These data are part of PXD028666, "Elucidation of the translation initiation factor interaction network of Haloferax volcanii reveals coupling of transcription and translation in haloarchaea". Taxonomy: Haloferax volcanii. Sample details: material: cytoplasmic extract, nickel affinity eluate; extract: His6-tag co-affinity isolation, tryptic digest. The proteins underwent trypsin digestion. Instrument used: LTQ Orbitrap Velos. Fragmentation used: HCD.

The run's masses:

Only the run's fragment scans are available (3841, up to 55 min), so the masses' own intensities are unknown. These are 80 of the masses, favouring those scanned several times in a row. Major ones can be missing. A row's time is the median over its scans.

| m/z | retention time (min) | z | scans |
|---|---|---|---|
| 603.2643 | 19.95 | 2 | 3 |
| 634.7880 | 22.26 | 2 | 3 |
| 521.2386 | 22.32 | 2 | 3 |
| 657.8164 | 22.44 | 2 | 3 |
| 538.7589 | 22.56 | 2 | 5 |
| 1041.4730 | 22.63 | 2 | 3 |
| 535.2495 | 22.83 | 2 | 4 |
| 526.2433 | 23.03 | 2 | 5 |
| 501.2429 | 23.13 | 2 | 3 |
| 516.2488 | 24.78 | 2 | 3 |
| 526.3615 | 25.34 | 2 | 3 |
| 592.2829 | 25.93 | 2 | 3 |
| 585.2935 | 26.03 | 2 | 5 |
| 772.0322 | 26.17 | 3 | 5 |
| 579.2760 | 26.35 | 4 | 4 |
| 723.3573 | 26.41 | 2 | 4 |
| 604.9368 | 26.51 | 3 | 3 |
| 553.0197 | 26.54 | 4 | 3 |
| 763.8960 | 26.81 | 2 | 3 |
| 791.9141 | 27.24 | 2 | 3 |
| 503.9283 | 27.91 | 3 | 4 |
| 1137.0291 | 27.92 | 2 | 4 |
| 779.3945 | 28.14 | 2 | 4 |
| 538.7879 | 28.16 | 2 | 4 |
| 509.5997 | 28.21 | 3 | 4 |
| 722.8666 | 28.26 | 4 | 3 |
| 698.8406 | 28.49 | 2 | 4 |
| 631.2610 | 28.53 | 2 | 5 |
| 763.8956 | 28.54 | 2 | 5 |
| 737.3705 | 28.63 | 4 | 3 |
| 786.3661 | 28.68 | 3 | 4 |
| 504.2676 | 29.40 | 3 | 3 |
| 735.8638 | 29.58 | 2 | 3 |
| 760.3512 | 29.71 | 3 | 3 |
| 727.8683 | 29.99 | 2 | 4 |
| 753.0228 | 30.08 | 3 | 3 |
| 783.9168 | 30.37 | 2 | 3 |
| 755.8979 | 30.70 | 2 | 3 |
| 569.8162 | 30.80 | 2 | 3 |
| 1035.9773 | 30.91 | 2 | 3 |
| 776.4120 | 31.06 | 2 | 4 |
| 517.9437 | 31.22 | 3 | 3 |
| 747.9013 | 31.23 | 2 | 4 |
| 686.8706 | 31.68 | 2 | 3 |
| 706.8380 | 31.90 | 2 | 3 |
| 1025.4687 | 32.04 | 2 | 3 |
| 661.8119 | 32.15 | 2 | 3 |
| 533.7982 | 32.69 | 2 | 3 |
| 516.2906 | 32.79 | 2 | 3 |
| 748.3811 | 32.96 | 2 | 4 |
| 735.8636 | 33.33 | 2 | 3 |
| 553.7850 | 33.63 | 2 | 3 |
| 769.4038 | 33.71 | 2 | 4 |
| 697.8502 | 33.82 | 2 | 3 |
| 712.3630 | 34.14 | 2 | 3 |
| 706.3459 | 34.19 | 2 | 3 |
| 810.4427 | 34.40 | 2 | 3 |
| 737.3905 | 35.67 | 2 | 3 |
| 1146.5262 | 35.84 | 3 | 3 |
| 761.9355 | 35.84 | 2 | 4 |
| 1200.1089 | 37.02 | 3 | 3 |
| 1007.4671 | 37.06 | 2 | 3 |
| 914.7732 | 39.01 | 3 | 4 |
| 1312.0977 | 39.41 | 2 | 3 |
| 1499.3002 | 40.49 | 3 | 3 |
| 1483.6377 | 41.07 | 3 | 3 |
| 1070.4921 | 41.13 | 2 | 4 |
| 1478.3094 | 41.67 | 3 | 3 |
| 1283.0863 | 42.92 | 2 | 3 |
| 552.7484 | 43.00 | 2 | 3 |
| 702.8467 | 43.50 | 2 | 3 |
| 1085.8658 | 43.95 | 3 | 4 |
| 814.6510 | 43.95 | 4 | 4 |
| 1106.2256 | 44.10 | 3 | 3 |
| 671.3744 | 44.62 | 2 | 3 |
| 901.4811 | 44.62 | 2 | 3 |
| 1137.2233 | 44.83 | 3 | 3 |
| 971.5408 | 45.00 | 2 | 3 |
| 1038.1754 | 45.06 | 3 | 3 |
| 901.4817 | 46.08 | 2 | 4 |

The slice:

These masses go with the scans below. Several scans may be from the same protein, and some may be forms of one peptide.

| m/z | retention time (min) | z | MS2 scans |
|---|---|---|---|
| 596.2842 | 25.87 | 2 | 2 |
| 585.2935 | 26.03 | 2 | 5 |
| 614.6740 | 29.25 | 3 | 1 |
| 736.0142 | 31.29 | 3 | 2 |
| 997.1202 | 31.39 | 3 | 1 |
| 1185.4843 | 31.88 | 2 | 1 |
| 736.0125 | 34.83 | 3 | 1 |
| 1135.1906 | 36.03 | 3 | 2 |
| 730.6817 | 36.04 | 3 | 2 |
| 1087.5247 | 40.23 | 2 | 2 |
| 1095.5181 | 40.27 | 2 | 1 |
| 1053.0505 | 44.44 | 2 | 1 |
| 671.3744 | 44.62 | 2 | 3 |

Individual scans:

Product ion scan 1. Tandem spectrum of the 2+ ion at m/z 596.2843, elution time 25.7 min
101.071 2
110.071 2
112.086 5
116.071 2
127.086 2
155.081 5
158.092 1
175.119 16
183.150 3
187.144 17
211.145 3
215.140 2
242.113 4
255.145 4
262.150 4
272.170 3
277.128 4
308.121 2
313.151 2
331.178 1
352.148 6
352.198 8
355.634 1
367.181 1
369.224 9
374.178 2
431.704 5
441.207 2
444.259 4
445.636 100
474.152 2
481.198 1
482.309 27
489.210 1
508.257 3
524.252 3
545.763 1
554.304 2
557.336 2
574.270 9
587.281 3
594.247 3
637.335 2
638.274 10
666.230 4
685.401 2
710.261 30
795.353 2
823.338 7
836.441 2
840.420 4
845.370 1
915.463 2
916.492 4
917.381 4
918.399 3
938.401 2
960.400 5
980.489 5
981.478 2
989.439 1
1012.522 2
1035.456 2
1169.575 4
Fragment assignments:
* 112.086 = imm(R-NH3)
* 158.092 = y1-NH3
* 175.119 = y1
* 187.144 = a2
* 215.140 = b2
* 255.145 = y2-NH3
* 272.170 = y2
* 352.148 = b3
* 352.198 = y3-NH3
* 369.224 = y3
* 481.198 = b4
* 482.309 = y4
* 489.210 = y8++
* 545.763 = y9++
* 587.281 = precursor-H2O++
* 710.261 = b6
* 795.353 = a7
* 823.338 = b7
* 840.420 = y7
* 960.400 = y8-NH3
First choice: TLDENDLPPR and a sodium ion in place of a proton (+21.982 Da), position not fixed by the fragments
Assignment confidence: very likely, 90%
Could also be: nothing close

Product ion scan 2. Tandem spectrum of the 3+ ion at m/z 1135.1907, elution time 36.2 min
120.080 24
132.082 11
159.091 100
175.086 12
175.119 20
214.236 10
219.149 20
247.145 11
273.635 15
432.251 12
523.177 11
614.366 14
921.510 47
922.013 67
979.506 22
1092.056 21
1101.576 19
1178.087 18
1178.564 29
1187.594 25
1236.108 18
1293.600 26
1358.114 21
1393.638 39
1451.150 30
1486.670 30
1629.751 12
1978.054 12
Fragment assignments:
* 120.080 = imm(F)
* 159.091 = imm(W)
* 175.119 = y1
* 219.149 = a2
* 247.145 = b2
* 432.251 = y4
* 921.510 = y18++
* 922.013 = y18++ isotope
* 1092.056 = y21++
* 1178.087 = y23++
* 1486.670 = b28++
First choice: VFWADAEDDGDED[Dehydrated]DSSAAGIERPLVVTESVAR
Assignment confidence: long shot, 15%
Could also be: VFWADAEDDGDEDD[Dehydrated]SSAAGIERPLVVTESVAR, long shot, 15%; VFWADAEDDGDE[Dehydrated]DDSSAAGIERPLVVTESVAR, long shot, 5%
These differ only in where the modification sits.

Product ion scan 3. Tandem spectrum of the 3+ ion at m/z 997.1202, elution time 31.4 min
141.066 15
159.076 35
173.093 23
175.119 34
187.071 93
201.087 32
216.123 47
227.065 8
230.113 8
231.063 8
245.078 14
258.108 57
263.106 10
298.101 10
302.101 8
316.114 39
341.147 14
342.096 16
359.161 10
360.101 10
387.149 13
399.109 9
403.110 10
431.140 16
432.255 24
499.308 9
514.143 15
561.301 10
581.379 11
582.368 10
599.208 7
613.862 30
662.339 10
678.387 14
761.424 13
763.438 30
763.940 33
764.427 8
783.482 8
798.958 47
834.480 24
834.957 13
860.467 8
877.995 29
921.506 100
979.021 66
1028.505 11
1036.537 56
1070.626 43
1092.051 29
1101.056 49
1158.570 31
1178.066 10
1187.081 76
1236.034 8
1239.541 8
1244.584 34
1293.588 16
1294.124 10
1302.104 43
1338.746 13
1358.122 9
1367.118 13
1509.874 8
Fragment assignments:
* 159.076 = a2
* 173.093 = int AE-CO
* 175.119 = y1
* 187.071 = b2
* 201.087 = int AE
* 227.065 = int ED-H2O
* 230.113 = a3
* 231.063 = int DD
* 245.078 = int ED
* 258.108 = b3
* 298.101 = int DAE-H2O
* 316.114 = int DAE
* 342.096 = int EDD-H2O
* 360.101 = int EDD
* 387.149 = b4
* 403.110 = int DDGD
* 431.140 = int DAED
* 432.255 = y4
* 561.301 = y5
* 613.862 = y11++
* 662.339 = y6
* 678.387 = y12++
* 761.424 = y7
* 763.438 = y14++
* 763.940 = y14++ isotope
* 798.958 = y15++
* 834.480 = y16++
* 877.995 = y17++
* 921.506 = y18++
* 979.021 = y19++
* 1036.537 = y20++
* 1070.626 = y10
* 1092.051 = y21-H2O++
* 1101.056 = y21++
* 1158.570 = y22++
* 1178.066 = y23-H2O++
* 1187.081 = y23++
* 1244.584 = y24++
* 1293.588 = y25-NH3++
* 1302.104 = y25++
* 1338.746 = y12-NH3
* 1358.122 = y26-NH3++
First choice: ADAEDDGDEDDSSAAGIERPLVVTESVAR
Assignment confidence: near certain, 99%
Could also be: nothing close

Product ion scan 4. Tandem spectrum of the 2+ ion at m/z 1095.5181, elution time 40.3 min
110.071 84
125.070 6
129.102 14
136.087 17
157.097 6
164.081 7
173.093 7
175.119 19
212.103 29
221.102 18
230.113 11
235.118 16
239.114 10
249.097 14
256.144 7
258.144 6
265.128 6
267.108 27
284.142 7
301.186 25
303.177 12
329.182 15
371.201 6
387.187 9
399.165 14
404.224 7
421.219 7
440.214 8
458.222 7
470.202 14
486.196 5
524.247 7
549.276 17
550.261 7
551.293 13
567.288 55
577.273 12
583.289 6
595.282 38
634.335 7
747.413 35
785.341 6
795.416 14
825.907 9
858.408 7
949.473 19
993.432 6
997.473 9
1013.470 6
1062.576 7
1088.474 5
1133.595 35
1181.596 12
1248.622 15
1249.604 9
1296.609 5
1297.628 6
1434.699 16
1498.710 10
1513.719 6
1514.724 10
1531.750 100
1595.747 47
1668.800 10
Fragment assignments:
* 110.071 = imm(H)
* 173.093 = b2
* 175.119 = y1
* 212.103 = b3-H2O
* 230.113 = b3
* 258.144 = int TGV
* 301.186 = a4
* 303.177 = y2
* 329.182 = b4
* 387.187 = int TGVE
* 404.224 = y3
* 440.214 = b5-H2O
* 458.222 = b5
* 486.196 = int PW[Oxidation]DA
* 551.293 = y4
* 567.288 = a6
* 577.273 = b6-H2O
* 595.282 = b6
* 795.416 = y6
* 997.473 = y8
* 1181.596 = y10
* 1595.747 = y13
First choice: ATGVEHPW[Oxidation]DAISDLMFTQR
Assignment confidence: very likely, 90%
Could also be: ATGVEHPWDAISDLM[Oxidation]FTQR, long shot, 5%
These differ only in where the modification sits.

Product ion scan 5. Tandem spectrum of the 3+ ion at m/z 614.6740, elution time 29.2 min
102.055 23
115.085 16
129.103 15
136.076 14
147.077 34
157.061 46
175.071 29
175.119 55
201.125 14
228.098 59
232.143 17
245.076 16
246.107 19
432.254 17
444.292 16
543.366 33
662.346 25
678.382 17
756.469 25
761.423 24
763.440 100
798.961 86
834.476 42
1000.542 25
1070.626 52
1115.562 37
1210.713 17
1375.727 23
Relative to scan 3, this peptide measures about 1147.34 Da lighter. The peaks in common include scan 3's y4, y6, y7, y10, y12++, y14++, y15++ and y16++.
Fragment assignments:
* 102.055 = imm(E)
* 147.077 = a2
* 157.061 = b2-H2O
* 175.071 = b2
* 175.119 = y1
* 201.125 = int VT
* 228.098 = b3-H2O
* 246.107 = b3
* 432.254 = y4
* 662.346 = y6
* 678.382 = y12++
* 761.423 = y7
* 763.440 = y14++
* 798.961 = y15++
* 834.476 = y16++
* 1070.626 = y10
First choice: SSAAGIERPLVVTESVAR
Assignment confidence: near certain, 99%
Could also be: nothing close

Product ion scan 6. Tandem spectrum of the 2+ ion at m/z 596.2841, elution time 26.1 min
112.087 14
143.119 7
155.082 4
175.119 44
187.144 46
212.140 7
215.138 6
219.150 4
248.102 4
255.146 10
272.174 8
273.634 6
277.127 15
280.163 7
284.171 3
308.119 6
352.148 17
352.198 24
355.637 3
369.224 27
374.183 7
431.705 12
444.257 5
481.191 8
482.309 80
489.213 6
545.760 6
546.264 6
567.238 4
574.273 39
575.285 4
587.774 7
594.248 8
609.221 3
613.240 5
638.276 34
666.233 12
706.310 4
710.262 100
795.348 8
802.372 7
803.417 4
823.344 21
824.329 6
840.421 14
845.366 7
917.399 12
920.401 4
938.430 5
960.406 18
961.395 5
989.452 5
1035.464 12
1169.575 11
Same precursor as scan 1 and at about the same time. Recurring here: scan 1's b7, y1, y2, y3, y4, y7, y8++ and y9++.
Fragment assignments:
* 112.087 = imm(R-NH3)
* 175.119 = y1
* 187.144 = a2
* 215.138 = b2
* 255.146 = y2-NH3
* 272.174 = y2
* 352.148 = b3
* 352.198 = y3-NH3
* 369.224 = y3
* 481.191 = b4
* 482.309 = y4
* 489.213 = y8++
* 545.760 = y9++
* 546.264 = y9++ isotope
* 587.774 = precursor-NH3++
* 710.262 = b6
* 795.348 = a7
* 823.344 = b7
* 840.421 = y7
* 920.401 = b8
* 960.406 = y8-NH3
First choice: TLDENDLPPR with a sodium ion in place of a proton (+21.982 Da) (unlocalised)
Assignment confidence: very likely, 90%
Could also be: nothing close

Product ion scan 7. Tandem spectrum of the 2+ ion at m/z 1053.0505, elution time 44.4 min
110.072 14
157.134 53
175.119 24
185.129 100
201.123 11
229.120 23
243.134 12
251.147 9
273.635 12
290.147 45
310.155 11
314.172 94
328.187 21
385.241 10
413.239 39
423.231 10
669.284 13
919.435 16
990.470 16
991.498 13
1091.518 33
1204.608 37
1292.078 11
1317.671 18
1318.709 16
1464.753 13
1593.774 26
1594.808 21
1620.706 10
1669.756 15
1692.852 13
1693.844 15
Fragment assignments:
* 110.072 = imm(H)
* 157.134 = a2
* 175.119 = y1
* 185.129 = b2
* 201.123 = int EV-CO
* 229.120 = int EV
* 243.134 = int LE
* 290.147 = y2
* 314.172 = b3
* 328.187 = int EVV
* 413.239 = b4
* 669.284 = y5
* 919.435 = y7
* 990.470 = y8
* 1091.518 = y9
* 1204.608 = y10
* 1317.671 = y11
* 1464.753 = y12
* 1593.774 = y13
* 1692.852 = y14
* 1693.844 = y14 isotope
First choice: ALEVVEFLLTAHLYTDDR
Assignment confidence: near certain, 99%
Could also be: nothing close

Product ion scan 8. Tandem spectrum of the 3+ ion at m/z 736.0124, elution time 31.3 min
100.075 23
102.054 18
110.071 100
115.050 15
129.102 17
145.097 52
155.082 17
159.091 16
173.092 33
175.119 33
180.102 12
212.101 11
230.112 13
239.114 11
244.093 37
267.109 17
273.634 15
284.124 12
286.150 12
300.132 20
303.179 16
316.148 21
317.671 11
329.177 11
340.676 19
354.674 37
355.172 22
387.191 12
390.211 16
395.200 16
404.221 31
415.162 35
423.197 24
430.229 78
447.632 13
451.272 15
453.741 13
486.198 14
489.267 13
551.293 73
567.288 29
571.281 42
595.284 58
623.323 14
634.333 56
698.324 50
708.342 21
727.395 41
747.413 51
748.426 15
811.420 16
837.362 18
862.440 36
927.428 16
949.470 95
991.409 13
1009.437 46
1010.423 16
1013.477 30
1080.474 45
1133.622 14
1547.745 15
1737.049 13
Compared with scan 4, the neutral mass is about 15.99 Da heavier. Shared peaks include scan 4's b2, b3, b4, b6, y1, y2, y3 and y4. Moved by the same mass: scan 4's y6 to 811.420, y8 to 1013.477.
Fragment assignments:
* 102.054 = imm(E)
* 110.071 = imm(H)
* 145.097 = a2
* 155.082 = b2-H2O
* 159.091 = imm(W)
* 173.092 = b2
* 175.119 = y1
* 212.101 = b3-H2O
* 230.112 = b3
* 286.150 = y2-NH3
* 303.179 = y2
* 316.148 = int ISD
* 329.177 = b4
* 387.191 = y3-NH3
* 404.221 = y3
* 415.162 = int PW[Oxidation]D
* 423.197 = int GVEH
* 486.198 = int PW[Oxidation]DA
* 551.293 = y4
* 567.288 = a6
* 595.284 = b6
* 634.333 = y5-CH4SO
* 698.324 = y5
* 747.413 = y6-CH4SO
* 811.420 = y6
* 862.440 = y7-CH4SO
* 949.470 = y8-CH4SO
* 991.409 = b9-H2O
* 1009.437 = b9
* 1013.477 = y8
* 1080.474 = b10
* 1547.745 = y13-CH4SO
First choice: ATGVEHPW[Oxidation]DAISDLM[Oxidation]FTQR
Assignment confidence: likely, 65%
Could also be: ATGVEHP[Oxidation]WDAISDLM[Oxidation]FTQR, long shot, 10%
These differ only in where the modification sits.

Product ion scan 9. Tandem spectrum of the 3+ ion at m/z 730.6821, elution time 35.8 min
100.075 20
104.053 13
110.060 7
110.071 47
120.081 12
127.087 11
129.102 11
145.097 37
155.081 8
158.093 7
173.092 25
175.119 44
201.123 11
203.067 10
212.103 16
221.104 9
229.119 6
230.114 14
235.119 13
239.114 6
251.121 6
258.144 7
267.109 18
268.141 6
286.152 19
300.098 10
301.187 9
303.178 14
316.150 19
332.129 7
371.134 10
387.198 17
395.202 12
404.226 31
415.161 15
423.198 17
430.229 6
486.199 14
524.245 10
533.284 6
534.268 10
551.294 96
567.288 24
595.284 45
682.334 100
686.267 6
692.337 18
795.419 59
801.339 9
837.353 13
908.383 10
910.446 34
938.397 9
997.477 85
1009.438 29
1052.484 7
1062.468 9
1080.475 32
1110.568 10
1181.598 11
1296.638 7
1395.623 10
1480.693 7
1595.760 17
Same neutral mass as scan 4, in a different charge state, but 4 min earlier. The peaks in common include that scan's y1, y2, y3, y4, y6, y8, y10 and y13.
Fragment assignments:
* 104.053 = imm(M)
* 110.071 = imm(H)
* 120.081 = imm(F)
* 145.097 = a2
* 155.081 = b2-H2O
* 158.093 = y1-NH3
* 173.092 = b2
* 175.119 = y1
* 201.123 = int IS
* 203.067 = int SD
* 212.103 = b3-H2O
* 229.119 = int VE
* 230.114 = b3
* 235.119 = int HP
* 239.114 = int EH-CO
* 258.144 = int TGV
* 267.109 = int EH
* 286.152 = y2-NH3
* 303.178 = y2
* 316.150 = int ISD
* 387.198 = y3-NH3
* 404.226 = y3
* 415.161 = int PW[Oxidation]D
* 423.198 = int GVEH
* 486.199 = int PW[Oxidation]DA
* 533.284 = y4-H2O
* 534.268 = y4-NH3
* 551.294 = y4
* 567.288 = a6
* 595.284 = b6
* 682.334 = y5
* 692.337 = b7
* 795.419 = y6
* 910.446 = y7
* 997.477 = y8
* 1009.438 = b9
* 1052.484 = a10
* 1062.468 = b10-H2O
* 1080.475 = b10
* 1110.568 = y9
* 1181.598 = y10
* 1296.638 = y11
* 1395.623 = b13
* 1480.693 = y12-H2O
* 1595.760 = y13
First choice: ATGVEHPW[Oxidation]DAISDLMFTQR
Assignment confidence: near certain, 98%
Could also be: nothing close

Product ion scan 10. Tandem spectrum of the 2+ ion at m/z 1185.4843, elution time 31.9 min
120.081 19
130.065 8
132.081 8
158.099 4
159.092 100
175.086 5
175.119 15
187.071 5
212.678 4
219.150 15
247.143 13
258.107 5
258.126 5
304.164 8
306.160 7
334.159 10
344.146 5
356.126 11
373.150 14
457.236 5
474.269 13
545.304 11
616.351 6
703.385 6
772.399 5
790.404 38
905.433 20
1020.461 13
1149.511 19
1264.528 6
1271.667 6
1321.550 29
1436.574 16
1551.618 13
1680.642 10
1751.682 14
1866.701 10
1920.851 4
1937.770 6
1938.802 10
Fragment assignments:
* 120.081 = imm(F)
* 159.092 = imm(W)
* 175.119 = y1
* 187.071 = int AD
* 219.150 = a2
* 247.143 = b2
* 258.107 = int ADA
* 304.164 = y2
* 373.150 = int WAD
* 457.236 = y4-NH3
* 474.269 = y4
* 545.304 = y5
* 616.351 = y6
* 703.385 = y7
* 772.399 = y8-H2O
* 790.404 = y8
* 905.433 = y9
* 1020.461 = y10
* 1149.511 = y11
* 1264.528 = y12
* 1321.550 = y13
* 1436.574 = y14
* 1551.618 = y15
* 1680.642 = y16
* 1751.682 = y17
* 1866.701 = y18
* 1937.770 = y19
First choice: VFWADAEDDGDEDDSSAAGIER
Assignment confidence: near certain, 99%
Could also be: nothing close

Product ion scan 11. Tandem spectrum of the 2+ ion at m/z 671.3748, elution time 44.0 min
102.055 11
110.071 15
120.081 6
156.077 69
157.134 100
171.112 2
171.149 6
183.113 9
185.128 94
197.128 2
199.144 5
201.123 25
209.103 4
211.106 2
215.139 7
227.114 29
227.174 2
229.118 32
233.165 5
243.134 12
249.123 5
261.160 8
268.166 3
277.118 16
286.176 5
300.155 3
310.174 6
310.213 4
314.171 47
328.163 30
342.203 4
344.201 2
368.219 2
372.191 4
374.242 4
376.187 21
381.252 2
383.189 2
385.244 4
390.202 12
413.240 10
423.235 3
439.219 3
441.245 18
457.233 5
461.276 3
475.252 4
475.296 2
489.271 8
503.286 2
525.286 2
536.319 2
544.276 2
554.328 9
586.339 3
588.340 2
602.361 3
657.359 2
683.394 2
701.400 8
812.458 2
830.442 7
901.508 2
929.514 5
Against scan 7, the neutral mass is about 763.35 Da lighter. Recurring here: scan 7's b2, b3 and b4. Moved by the same mass: scan 7's y8 to 227.114 (y2 here), y9 to 328.163 (y3 here), y11 to 554.328 (y5 here), y12 to 701.400 (y6 here), y13 to 830.442 (y7 here).
Fragment assignments:
* 102.055 = imm(E)
* 110.071 = imm(H)
* 120.081 = imm(F)
* 156.077 = y1
* 157.134 = a2
* 171.149 = int VV-CO
* 185.128 = b2
* 197.128 = int LT-H2O
* 199.144 = int VV
* 201.123 = int EV-CO
* 209.103 = y2-H2O
* 211.106 = int EV-H2O
* 215.139 = int LT
* 227.114 = y2
* 227.174 = int LL
* 229.118 = int EV
* 233.165 = int FL-CO
* 243.134 = int LE
* 249.123 = int EF-CO
* 261.160 = int FL
* 277.118 = int EF
* 286.176 = a3
* 314.171 = b3
* 328.163 = y3
* 342.203 = int LEV
* 372.191 = int EFL-H2O
* 374.242 = int FLL
* 376.187 = int VEF
* 385.244 = a4
* 390.202 = int EFL
* 413.240 = b4
* 423.235 = y4-H2O
* 441.245 = y4
* 457.233 = int EVVE
* 475.252 = int VVEF
* 489.271 = int VEFL
* 503.286 = int EFLL
* 536.319 = y5-H2O
* 554.328 = y5
* 683.394 = y6-H2O
* 701.400 = y6
* 830.442 = y7
* 901.508 = b8
* 929.514 = y8
First choice: ALEVVEFLLTAH
Assignment confidence: near certain, 99%
Could also be: nothing close

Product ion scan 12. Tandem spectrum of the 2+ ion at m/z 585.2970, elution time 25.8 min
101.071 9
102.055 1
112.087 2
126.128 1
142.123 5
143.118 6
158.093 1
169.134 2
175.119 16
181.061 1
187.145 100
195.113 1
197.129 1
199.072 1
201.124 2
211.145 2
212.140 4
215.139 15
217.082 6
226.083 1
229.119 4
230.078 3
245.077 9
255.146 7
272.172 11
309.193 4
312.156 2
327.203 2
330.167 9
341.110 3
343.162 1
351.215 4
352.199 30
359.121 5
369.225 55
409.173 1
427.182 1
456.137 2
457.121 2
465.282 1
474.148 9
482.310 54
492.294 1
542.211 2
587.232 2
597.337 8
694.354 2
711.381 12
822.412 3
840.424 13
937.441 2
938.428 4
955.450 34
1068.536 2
Against scan 6, this peptide measures about 21.97 Da lighter. The peaks in common include that scan's b2, y1, y2, y3, y4 and y7. Moved by the same mass: scan 6's b3 to 330.167.
Fragment assignments:
* 102.055 = imm(E)
* 112.087 = imm(R-NH3)
* 158.093 = y1-NH3
* 175.119 = y1
* 187.145 = a2
* 195.113 = int PP
* 197.129 = b2-H2O
* 201.124 = int LD-CO
* 211.145 = int LP
* 215.139 = b2
* 217.082 = int DE-CO
* 229.119 = int LD
* 230.078 = int ND
* 245.077 = int DE
* 255.146 = y2-NH3
* 272.172 = y2
* 312.156 = b3-H2O
* 330.167 = b3
* 341.110 = int DEN-H2O
* 343.162 = int NDL
* 351.215 = y3-H2O
* 352.199 = y3-NH3
* 359.121 = int DEN
* 369.225 = y3
* 465.282 = y4-NH3
* 474.148 = int DEND
* 482.310 = y4
* 597.337 = y5
* 694.354 = y6-NH3
* 711.381 = y6
* 822.412 = y7-H2O
* 840.424 = y7
* 937.441 = y8-H2O
* 938.428 = y8-NH3
* 955.450 = y8
* 1068.536 = y9
First choice: TLDENDLPPR
Assignment confidence: very likely, 90%
Could also be: nothing close

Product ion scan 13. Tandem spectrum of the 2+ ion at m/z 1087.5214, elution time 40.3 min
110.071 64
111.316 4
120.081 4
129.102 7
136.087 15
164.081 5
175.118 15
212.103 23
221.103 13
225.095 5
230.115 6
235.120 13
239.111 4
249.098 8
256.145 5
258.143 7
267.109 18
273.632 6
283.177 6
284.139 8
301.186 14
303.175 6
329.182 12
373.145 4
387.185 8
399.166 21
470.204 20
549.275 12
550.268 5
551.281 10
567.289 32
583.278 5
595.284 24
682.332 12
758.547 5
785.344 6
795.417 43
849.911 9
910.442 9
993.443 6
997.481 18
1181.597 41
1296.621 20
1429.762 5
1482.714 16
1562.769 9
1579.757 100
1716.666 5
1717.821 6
Compared with scan 4, the neutral mass is about 15.99 Da lighter. The peaks in common include that scan's b3, b4, b6, y1, y2, y6, y8 and y10. Moved by the same mass: that scan's y13 to 1579.757.
Fragment assignments:
* 110.071 = imm(H)
* 120.081 = imm(F)
* 175.118 = y1
* 212.103 = b3-H2O
* 230.115 = b3
* 235.120 = int HP
* 249.098 = int EH-H2O
* 256.145 = int PW-CO
* 258.143 = int TGV
* 267.109 = int EH
* 284.139 = int PW
* 301.186 = a4
* 303.175 = y2
* 329.182 = b4
* 387.185 = int TGVE
* 399.166 = int PWD
* 470.204 = int PWDA
* 567.289 = a6
* 595.284 = b6
* 682.332 = y5
* 795.417 = y6
* 849.911 = y14-H2O++
* 910.442 = y7
* 993.443 = b9
* 997.481 = y8
* 1181.597 = y10
* 1296.621 = y11
* 1482.714 = y12
* 1579.757 = y13
First choice: ATGVEHPWDAISDLMFTQR
Assignment confidence: near certain, 99%
Could also be: nothing close

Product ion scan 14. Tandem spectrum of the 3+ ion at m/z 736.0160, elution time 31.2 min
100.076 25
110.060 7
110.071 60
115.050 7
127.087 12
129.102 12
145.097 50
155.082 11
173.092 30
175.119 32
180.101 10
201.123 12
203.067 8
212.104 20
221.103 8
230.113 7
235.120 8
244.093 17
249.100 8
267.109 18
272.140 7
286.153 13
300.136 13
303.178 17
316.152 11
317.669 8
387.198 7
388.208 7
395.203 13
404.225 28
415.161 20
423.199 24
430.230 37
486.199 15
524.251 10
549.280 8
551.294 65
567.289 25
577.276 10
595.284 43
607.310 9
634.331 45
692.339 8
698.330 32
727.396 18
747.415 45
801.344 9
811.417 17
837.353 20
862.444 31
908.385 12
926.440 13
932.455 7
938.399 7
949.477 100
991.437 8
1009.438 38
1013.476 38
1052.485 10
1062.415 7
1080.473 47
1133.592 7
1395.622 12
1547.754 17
Compared with scan 9, this peptide measures about 16.00 Da heavier. Recurring here: scan 9's b7, b9, b10, b13, y1, y2, y3 and y4. Shifted by that mass: scan 9's y5 to 698.330, y6 to 811.417, y7 to 926.440, y8 to 1013.476.
Fragment assignments:
* 110.071 = imm(H)
* 145.097 = a2
* 155.082 = b2-H2O
* 173.092 = b2
* 175.119 = y1
* 201.123 = int IS
* 203.067 = int SD
* 212.104 = b3-H2O
* 230.113 = b3
* 235.120 = int HP
* 249.100 = int EH-H2O
* 267.109 = int EH
* 272.140 = int PW[Oxidation]-CO
* 286.153 = y2-NH3
* 300.136 = int PW[Oxidation]
* 303.178 = y2
* 316.152 = int ISD
* 387.198 = y3-NH3
* 404.225 = y3
* 415.161 = int PW[Oxidation]D
* 423.199 = int GVEH
* 486.199 = int PW[Oxidation]DA
* 551.294 = y4
* 567.289 = a6
* 577.276 = b6-H2O
* 595.284 = b6
* 634.331 = y5-CH4SO
* 692.339 = b7
* 698.330 = y5
* 747.415 = y6-CH4SO
* 811.417 = y6
* 862.444 = y7-CH4SO
* 926.440 = y7
* 949.477 = y8-CH4SO
* 1009.438 = b9
* 1013.476 = y8
* 1052.485 = a10
* 1080.473 = b10
* 1133.592 = y10-CH4SO
* 1395.622 = b13
* 1547.754 = y13-CH4SO
First choice: ATGVEHPW[Oxidation]DAISDLM[Oxidation]FTQR
Assignment confidence: likely, 70%
Could also be: nothing close

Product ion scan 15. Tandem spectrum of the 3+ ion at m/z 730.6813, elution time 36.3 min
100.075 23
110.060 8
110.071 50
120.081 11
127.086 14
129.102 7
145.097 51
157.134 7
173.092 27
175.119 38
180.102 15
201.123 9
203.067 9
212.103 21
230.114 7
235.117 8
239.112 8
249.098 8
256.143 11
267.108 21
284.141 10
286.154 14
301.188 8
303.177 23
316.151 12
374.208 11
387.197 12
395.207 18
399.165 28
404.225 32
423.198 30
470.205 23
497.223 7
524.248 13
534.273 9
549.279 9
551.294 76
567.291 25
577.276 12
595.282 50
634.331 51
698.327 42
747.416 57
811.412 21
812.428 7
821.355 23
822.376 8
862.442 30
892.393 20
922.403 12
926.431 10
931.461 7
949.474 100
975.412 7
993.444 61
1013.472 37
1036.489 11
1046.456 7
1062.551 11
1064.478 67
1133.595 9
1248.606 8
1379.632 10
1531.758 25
The same neutral mass as scan 4, in a different charge state, but 4 min earlier. A modification may sit on another residue here, which would move the fragments between the two sites. Shared peaks include scan 4's b2, b3, b6, y1, y2, y3 and y4.
Fragment assignments:
* 110.071 = imm(H)
* 120.081 = imm(F)
* 145.097 = a2
* 173.092 = b2
* 175.119 = y1
* 201.123 = int IS
* 203.067 = int SD
* 212.103 = b3-H2O
* 230.114 = b3
* 235.117 = int HP
* 239.112 = int EH-CO
* 249.098 = int EH-H2O
* 256.143 = int PW-CO
* 267.108 = int EH
* 284.141 = int PW
* 286.154 = y2-NH3
* 303.177 = y2
* 316.151 = int ISD
* 387.197 = y3-NH3
* 399.165 = int PWD
* 404.225 = y3
* 423.198 = int GVEH
* 470.205 = int PWDA
* 497.223 = b9++
* 551.294 = y4
* 567.291 = a6
* 577.276 = b6-H2O
* 595.282 = b6
* 634.331 = y5-CH4SO
* 698.327 = y5
* 747.416 = y6-CH4SO
* 811.412 = y6
* 862.442 = y7-CH4SO
* 949.474 = y8-CH4SO
* 993.444 = b9
* 1013.472 = y8
* 1036.489 = a10
* 1062.551 = y9-CH4SO
* 1064.478 = b10
* 1133.595 = y10-CH4SO
* 1379.632 = b13
* 1531.758 = y13-CH4SO
First choice: ATGVEHPWDAISDLM[Oxidation]FTQR
Assignment confidence: near certain, 99%
Could also be: nothing close

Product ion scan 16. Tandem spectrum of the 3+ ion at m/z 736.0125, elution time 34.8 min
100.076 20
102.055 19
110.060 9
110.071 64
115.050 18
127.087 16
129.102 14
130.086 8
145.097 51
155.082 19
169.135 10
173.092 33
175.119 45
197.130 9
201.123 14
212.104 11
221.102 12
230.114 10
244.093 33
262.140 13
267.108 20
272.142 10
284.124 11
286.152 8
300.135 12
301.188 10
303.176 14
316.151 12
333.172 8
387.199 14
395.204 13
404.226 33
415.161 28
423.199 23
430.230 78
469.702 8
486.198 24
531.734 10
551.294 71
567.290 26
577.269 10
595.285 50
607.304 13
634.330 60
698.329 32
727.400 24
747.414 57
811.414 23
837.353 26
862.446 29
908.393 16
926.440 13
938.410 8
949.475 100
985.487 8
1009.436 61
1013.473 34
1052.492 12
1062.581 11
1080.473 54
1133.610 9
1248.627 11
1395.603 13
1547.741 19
Relative to scan 9, this peptide measures about 15.99 Da heavier. Shared peaks include scan 9's b3, b6, b9, b10, y1, y2, y3 and y4. Moved by the same mass: scan 9's y5 to 698.329, y6 to 811.414, y7 to 926.440, y8 to 1013.473.
Fragment assignments:
* 102.055 = imm(E)
* 110.071 = imm(H)
* 145.097 = a2
* 155.082 = b2-H2O
* 173.092 = b2
* 175.119 = y1
* 201.123 = int IS
* 212.104 = b3-H2O
* 230.114 = b3
* 267.108 = int EH
* 286.152 = y2-NH3
* 300.135 = int PW[Oxidation]
* 303.176 = y2
* 316.151 = int ISD
* 387.199 = y3-NH3
* 404.226 = y3
* 415.161 = int PW[Oxidation]D
* 423.199 = int GVEH
* 486.198 = int PW[Oxidation]DA
* 531.734 = b10-H2O++
* 551.294 = y4
* 567.290 = a6
* 577.269 = b6-H2O
* 595.285 = b6
* 634.330 = y5-CH4SO
* 698.329 = y5
* 747.414 = y6-CH4SO
* 811.414 = y6
* 862.446 = y7-CH4SO
* 926.440 = y7
* 949.475 = y8-CH4SO
* 1009.436 = b9
* 1013.473 = y8
* 1080.473 = b10
* 1248.627 = y11-CH4SO
* 1547.741 = y13-CH4SO
First choice: ATGVEHPW[Oxidation]DAISDLM[Oxidation]FTQR
Assignment confidence: likely, 65%
Could also be: ATGVEHP[Oxidation]WDAISDLM[Oxidation]FTQR, long shot, 5%
These differ only in where the modification sits.

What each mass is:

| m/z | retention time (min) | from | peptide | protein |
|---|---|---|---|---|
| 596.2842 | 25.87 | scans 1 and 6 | TLDENDLPPR plus a sodium ion in place of a proton (+21.982 Da), site not determined | ATP-binding protein (A0A8T5CEP5) |
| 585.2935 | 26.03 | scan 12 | TLDENDLPPR | ATP-binding protein (A0A8T5CEP5) |
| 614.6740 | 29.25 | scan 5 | SSAAGIERPLVVTESVAR | ATP-binding protein (A0A8T5CEP5) |
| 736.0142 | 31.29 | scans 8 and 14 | ATGVEHPW[Oxidation]DAISDLM[Oxidation]FTQR (uncertain) | ATP-binding protein (A0A8T5CEP5), if the peptide is right |
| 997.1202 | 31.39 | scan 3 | ADAEDDGDEDDSSAAGIERPLVVTESVAR | ATP-binding protein (A0A8T5CEP5) |
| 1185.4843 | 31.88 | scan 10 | VFWADAEDDGDEDDSSAAGIER | ATP-binding protein (A0A8T5CEP5) |
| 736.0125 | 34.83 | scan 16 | ATGVEHPW[Oxidation]DAISDLM[Oxidation]FTQR (uncertain) | ATP-binding protein (A0A8T5CEP5), if the peptide is right |
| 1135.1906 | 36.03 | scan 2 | VFWADAEDDGDED[Dehydrated]DSSAAGIERPLVVTESVAR (only a guess) | ATP-binding protein (A0A8T5CEP5), if the peptide is right |
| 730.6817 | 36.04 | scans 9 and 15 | ATGVEHPWDAISDLM[Oxidation]FTQR | ATP-binding protein (A0A8T5CEP5) |
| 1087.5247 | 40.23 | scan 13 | ATGVEHPWDAISDLMFTQR | ATP-binding protein (A0A8T5CEP5) |
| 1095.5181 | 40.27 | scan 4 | ATGVEHPW[Oxidation]DAISDLMFTQR (site uncertain) | ATP-binding protein (A0A8T5CEP5) |
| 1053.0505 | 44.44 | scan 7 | ALEVVEFLLTAHLYTDDR | ATP-binding protein (A0A8T5CEP5) |
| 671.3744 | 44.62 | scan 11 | ALEVVEFLLTAH | ATP-binding protein (A0A8T5CEP5) |

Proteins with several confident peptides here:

- Scans 1, 3, 4, 5, 6, 7, 9, 10, 11, 12, 13 and 15: 7 peptides of ATP-binding protein (JK351_12610, A0A8T5CEP5). These scans cover residues 5-32, 36-67 and 69-87 of its 474 residues. Scans 2, 8, 14 and 16 may belong here too.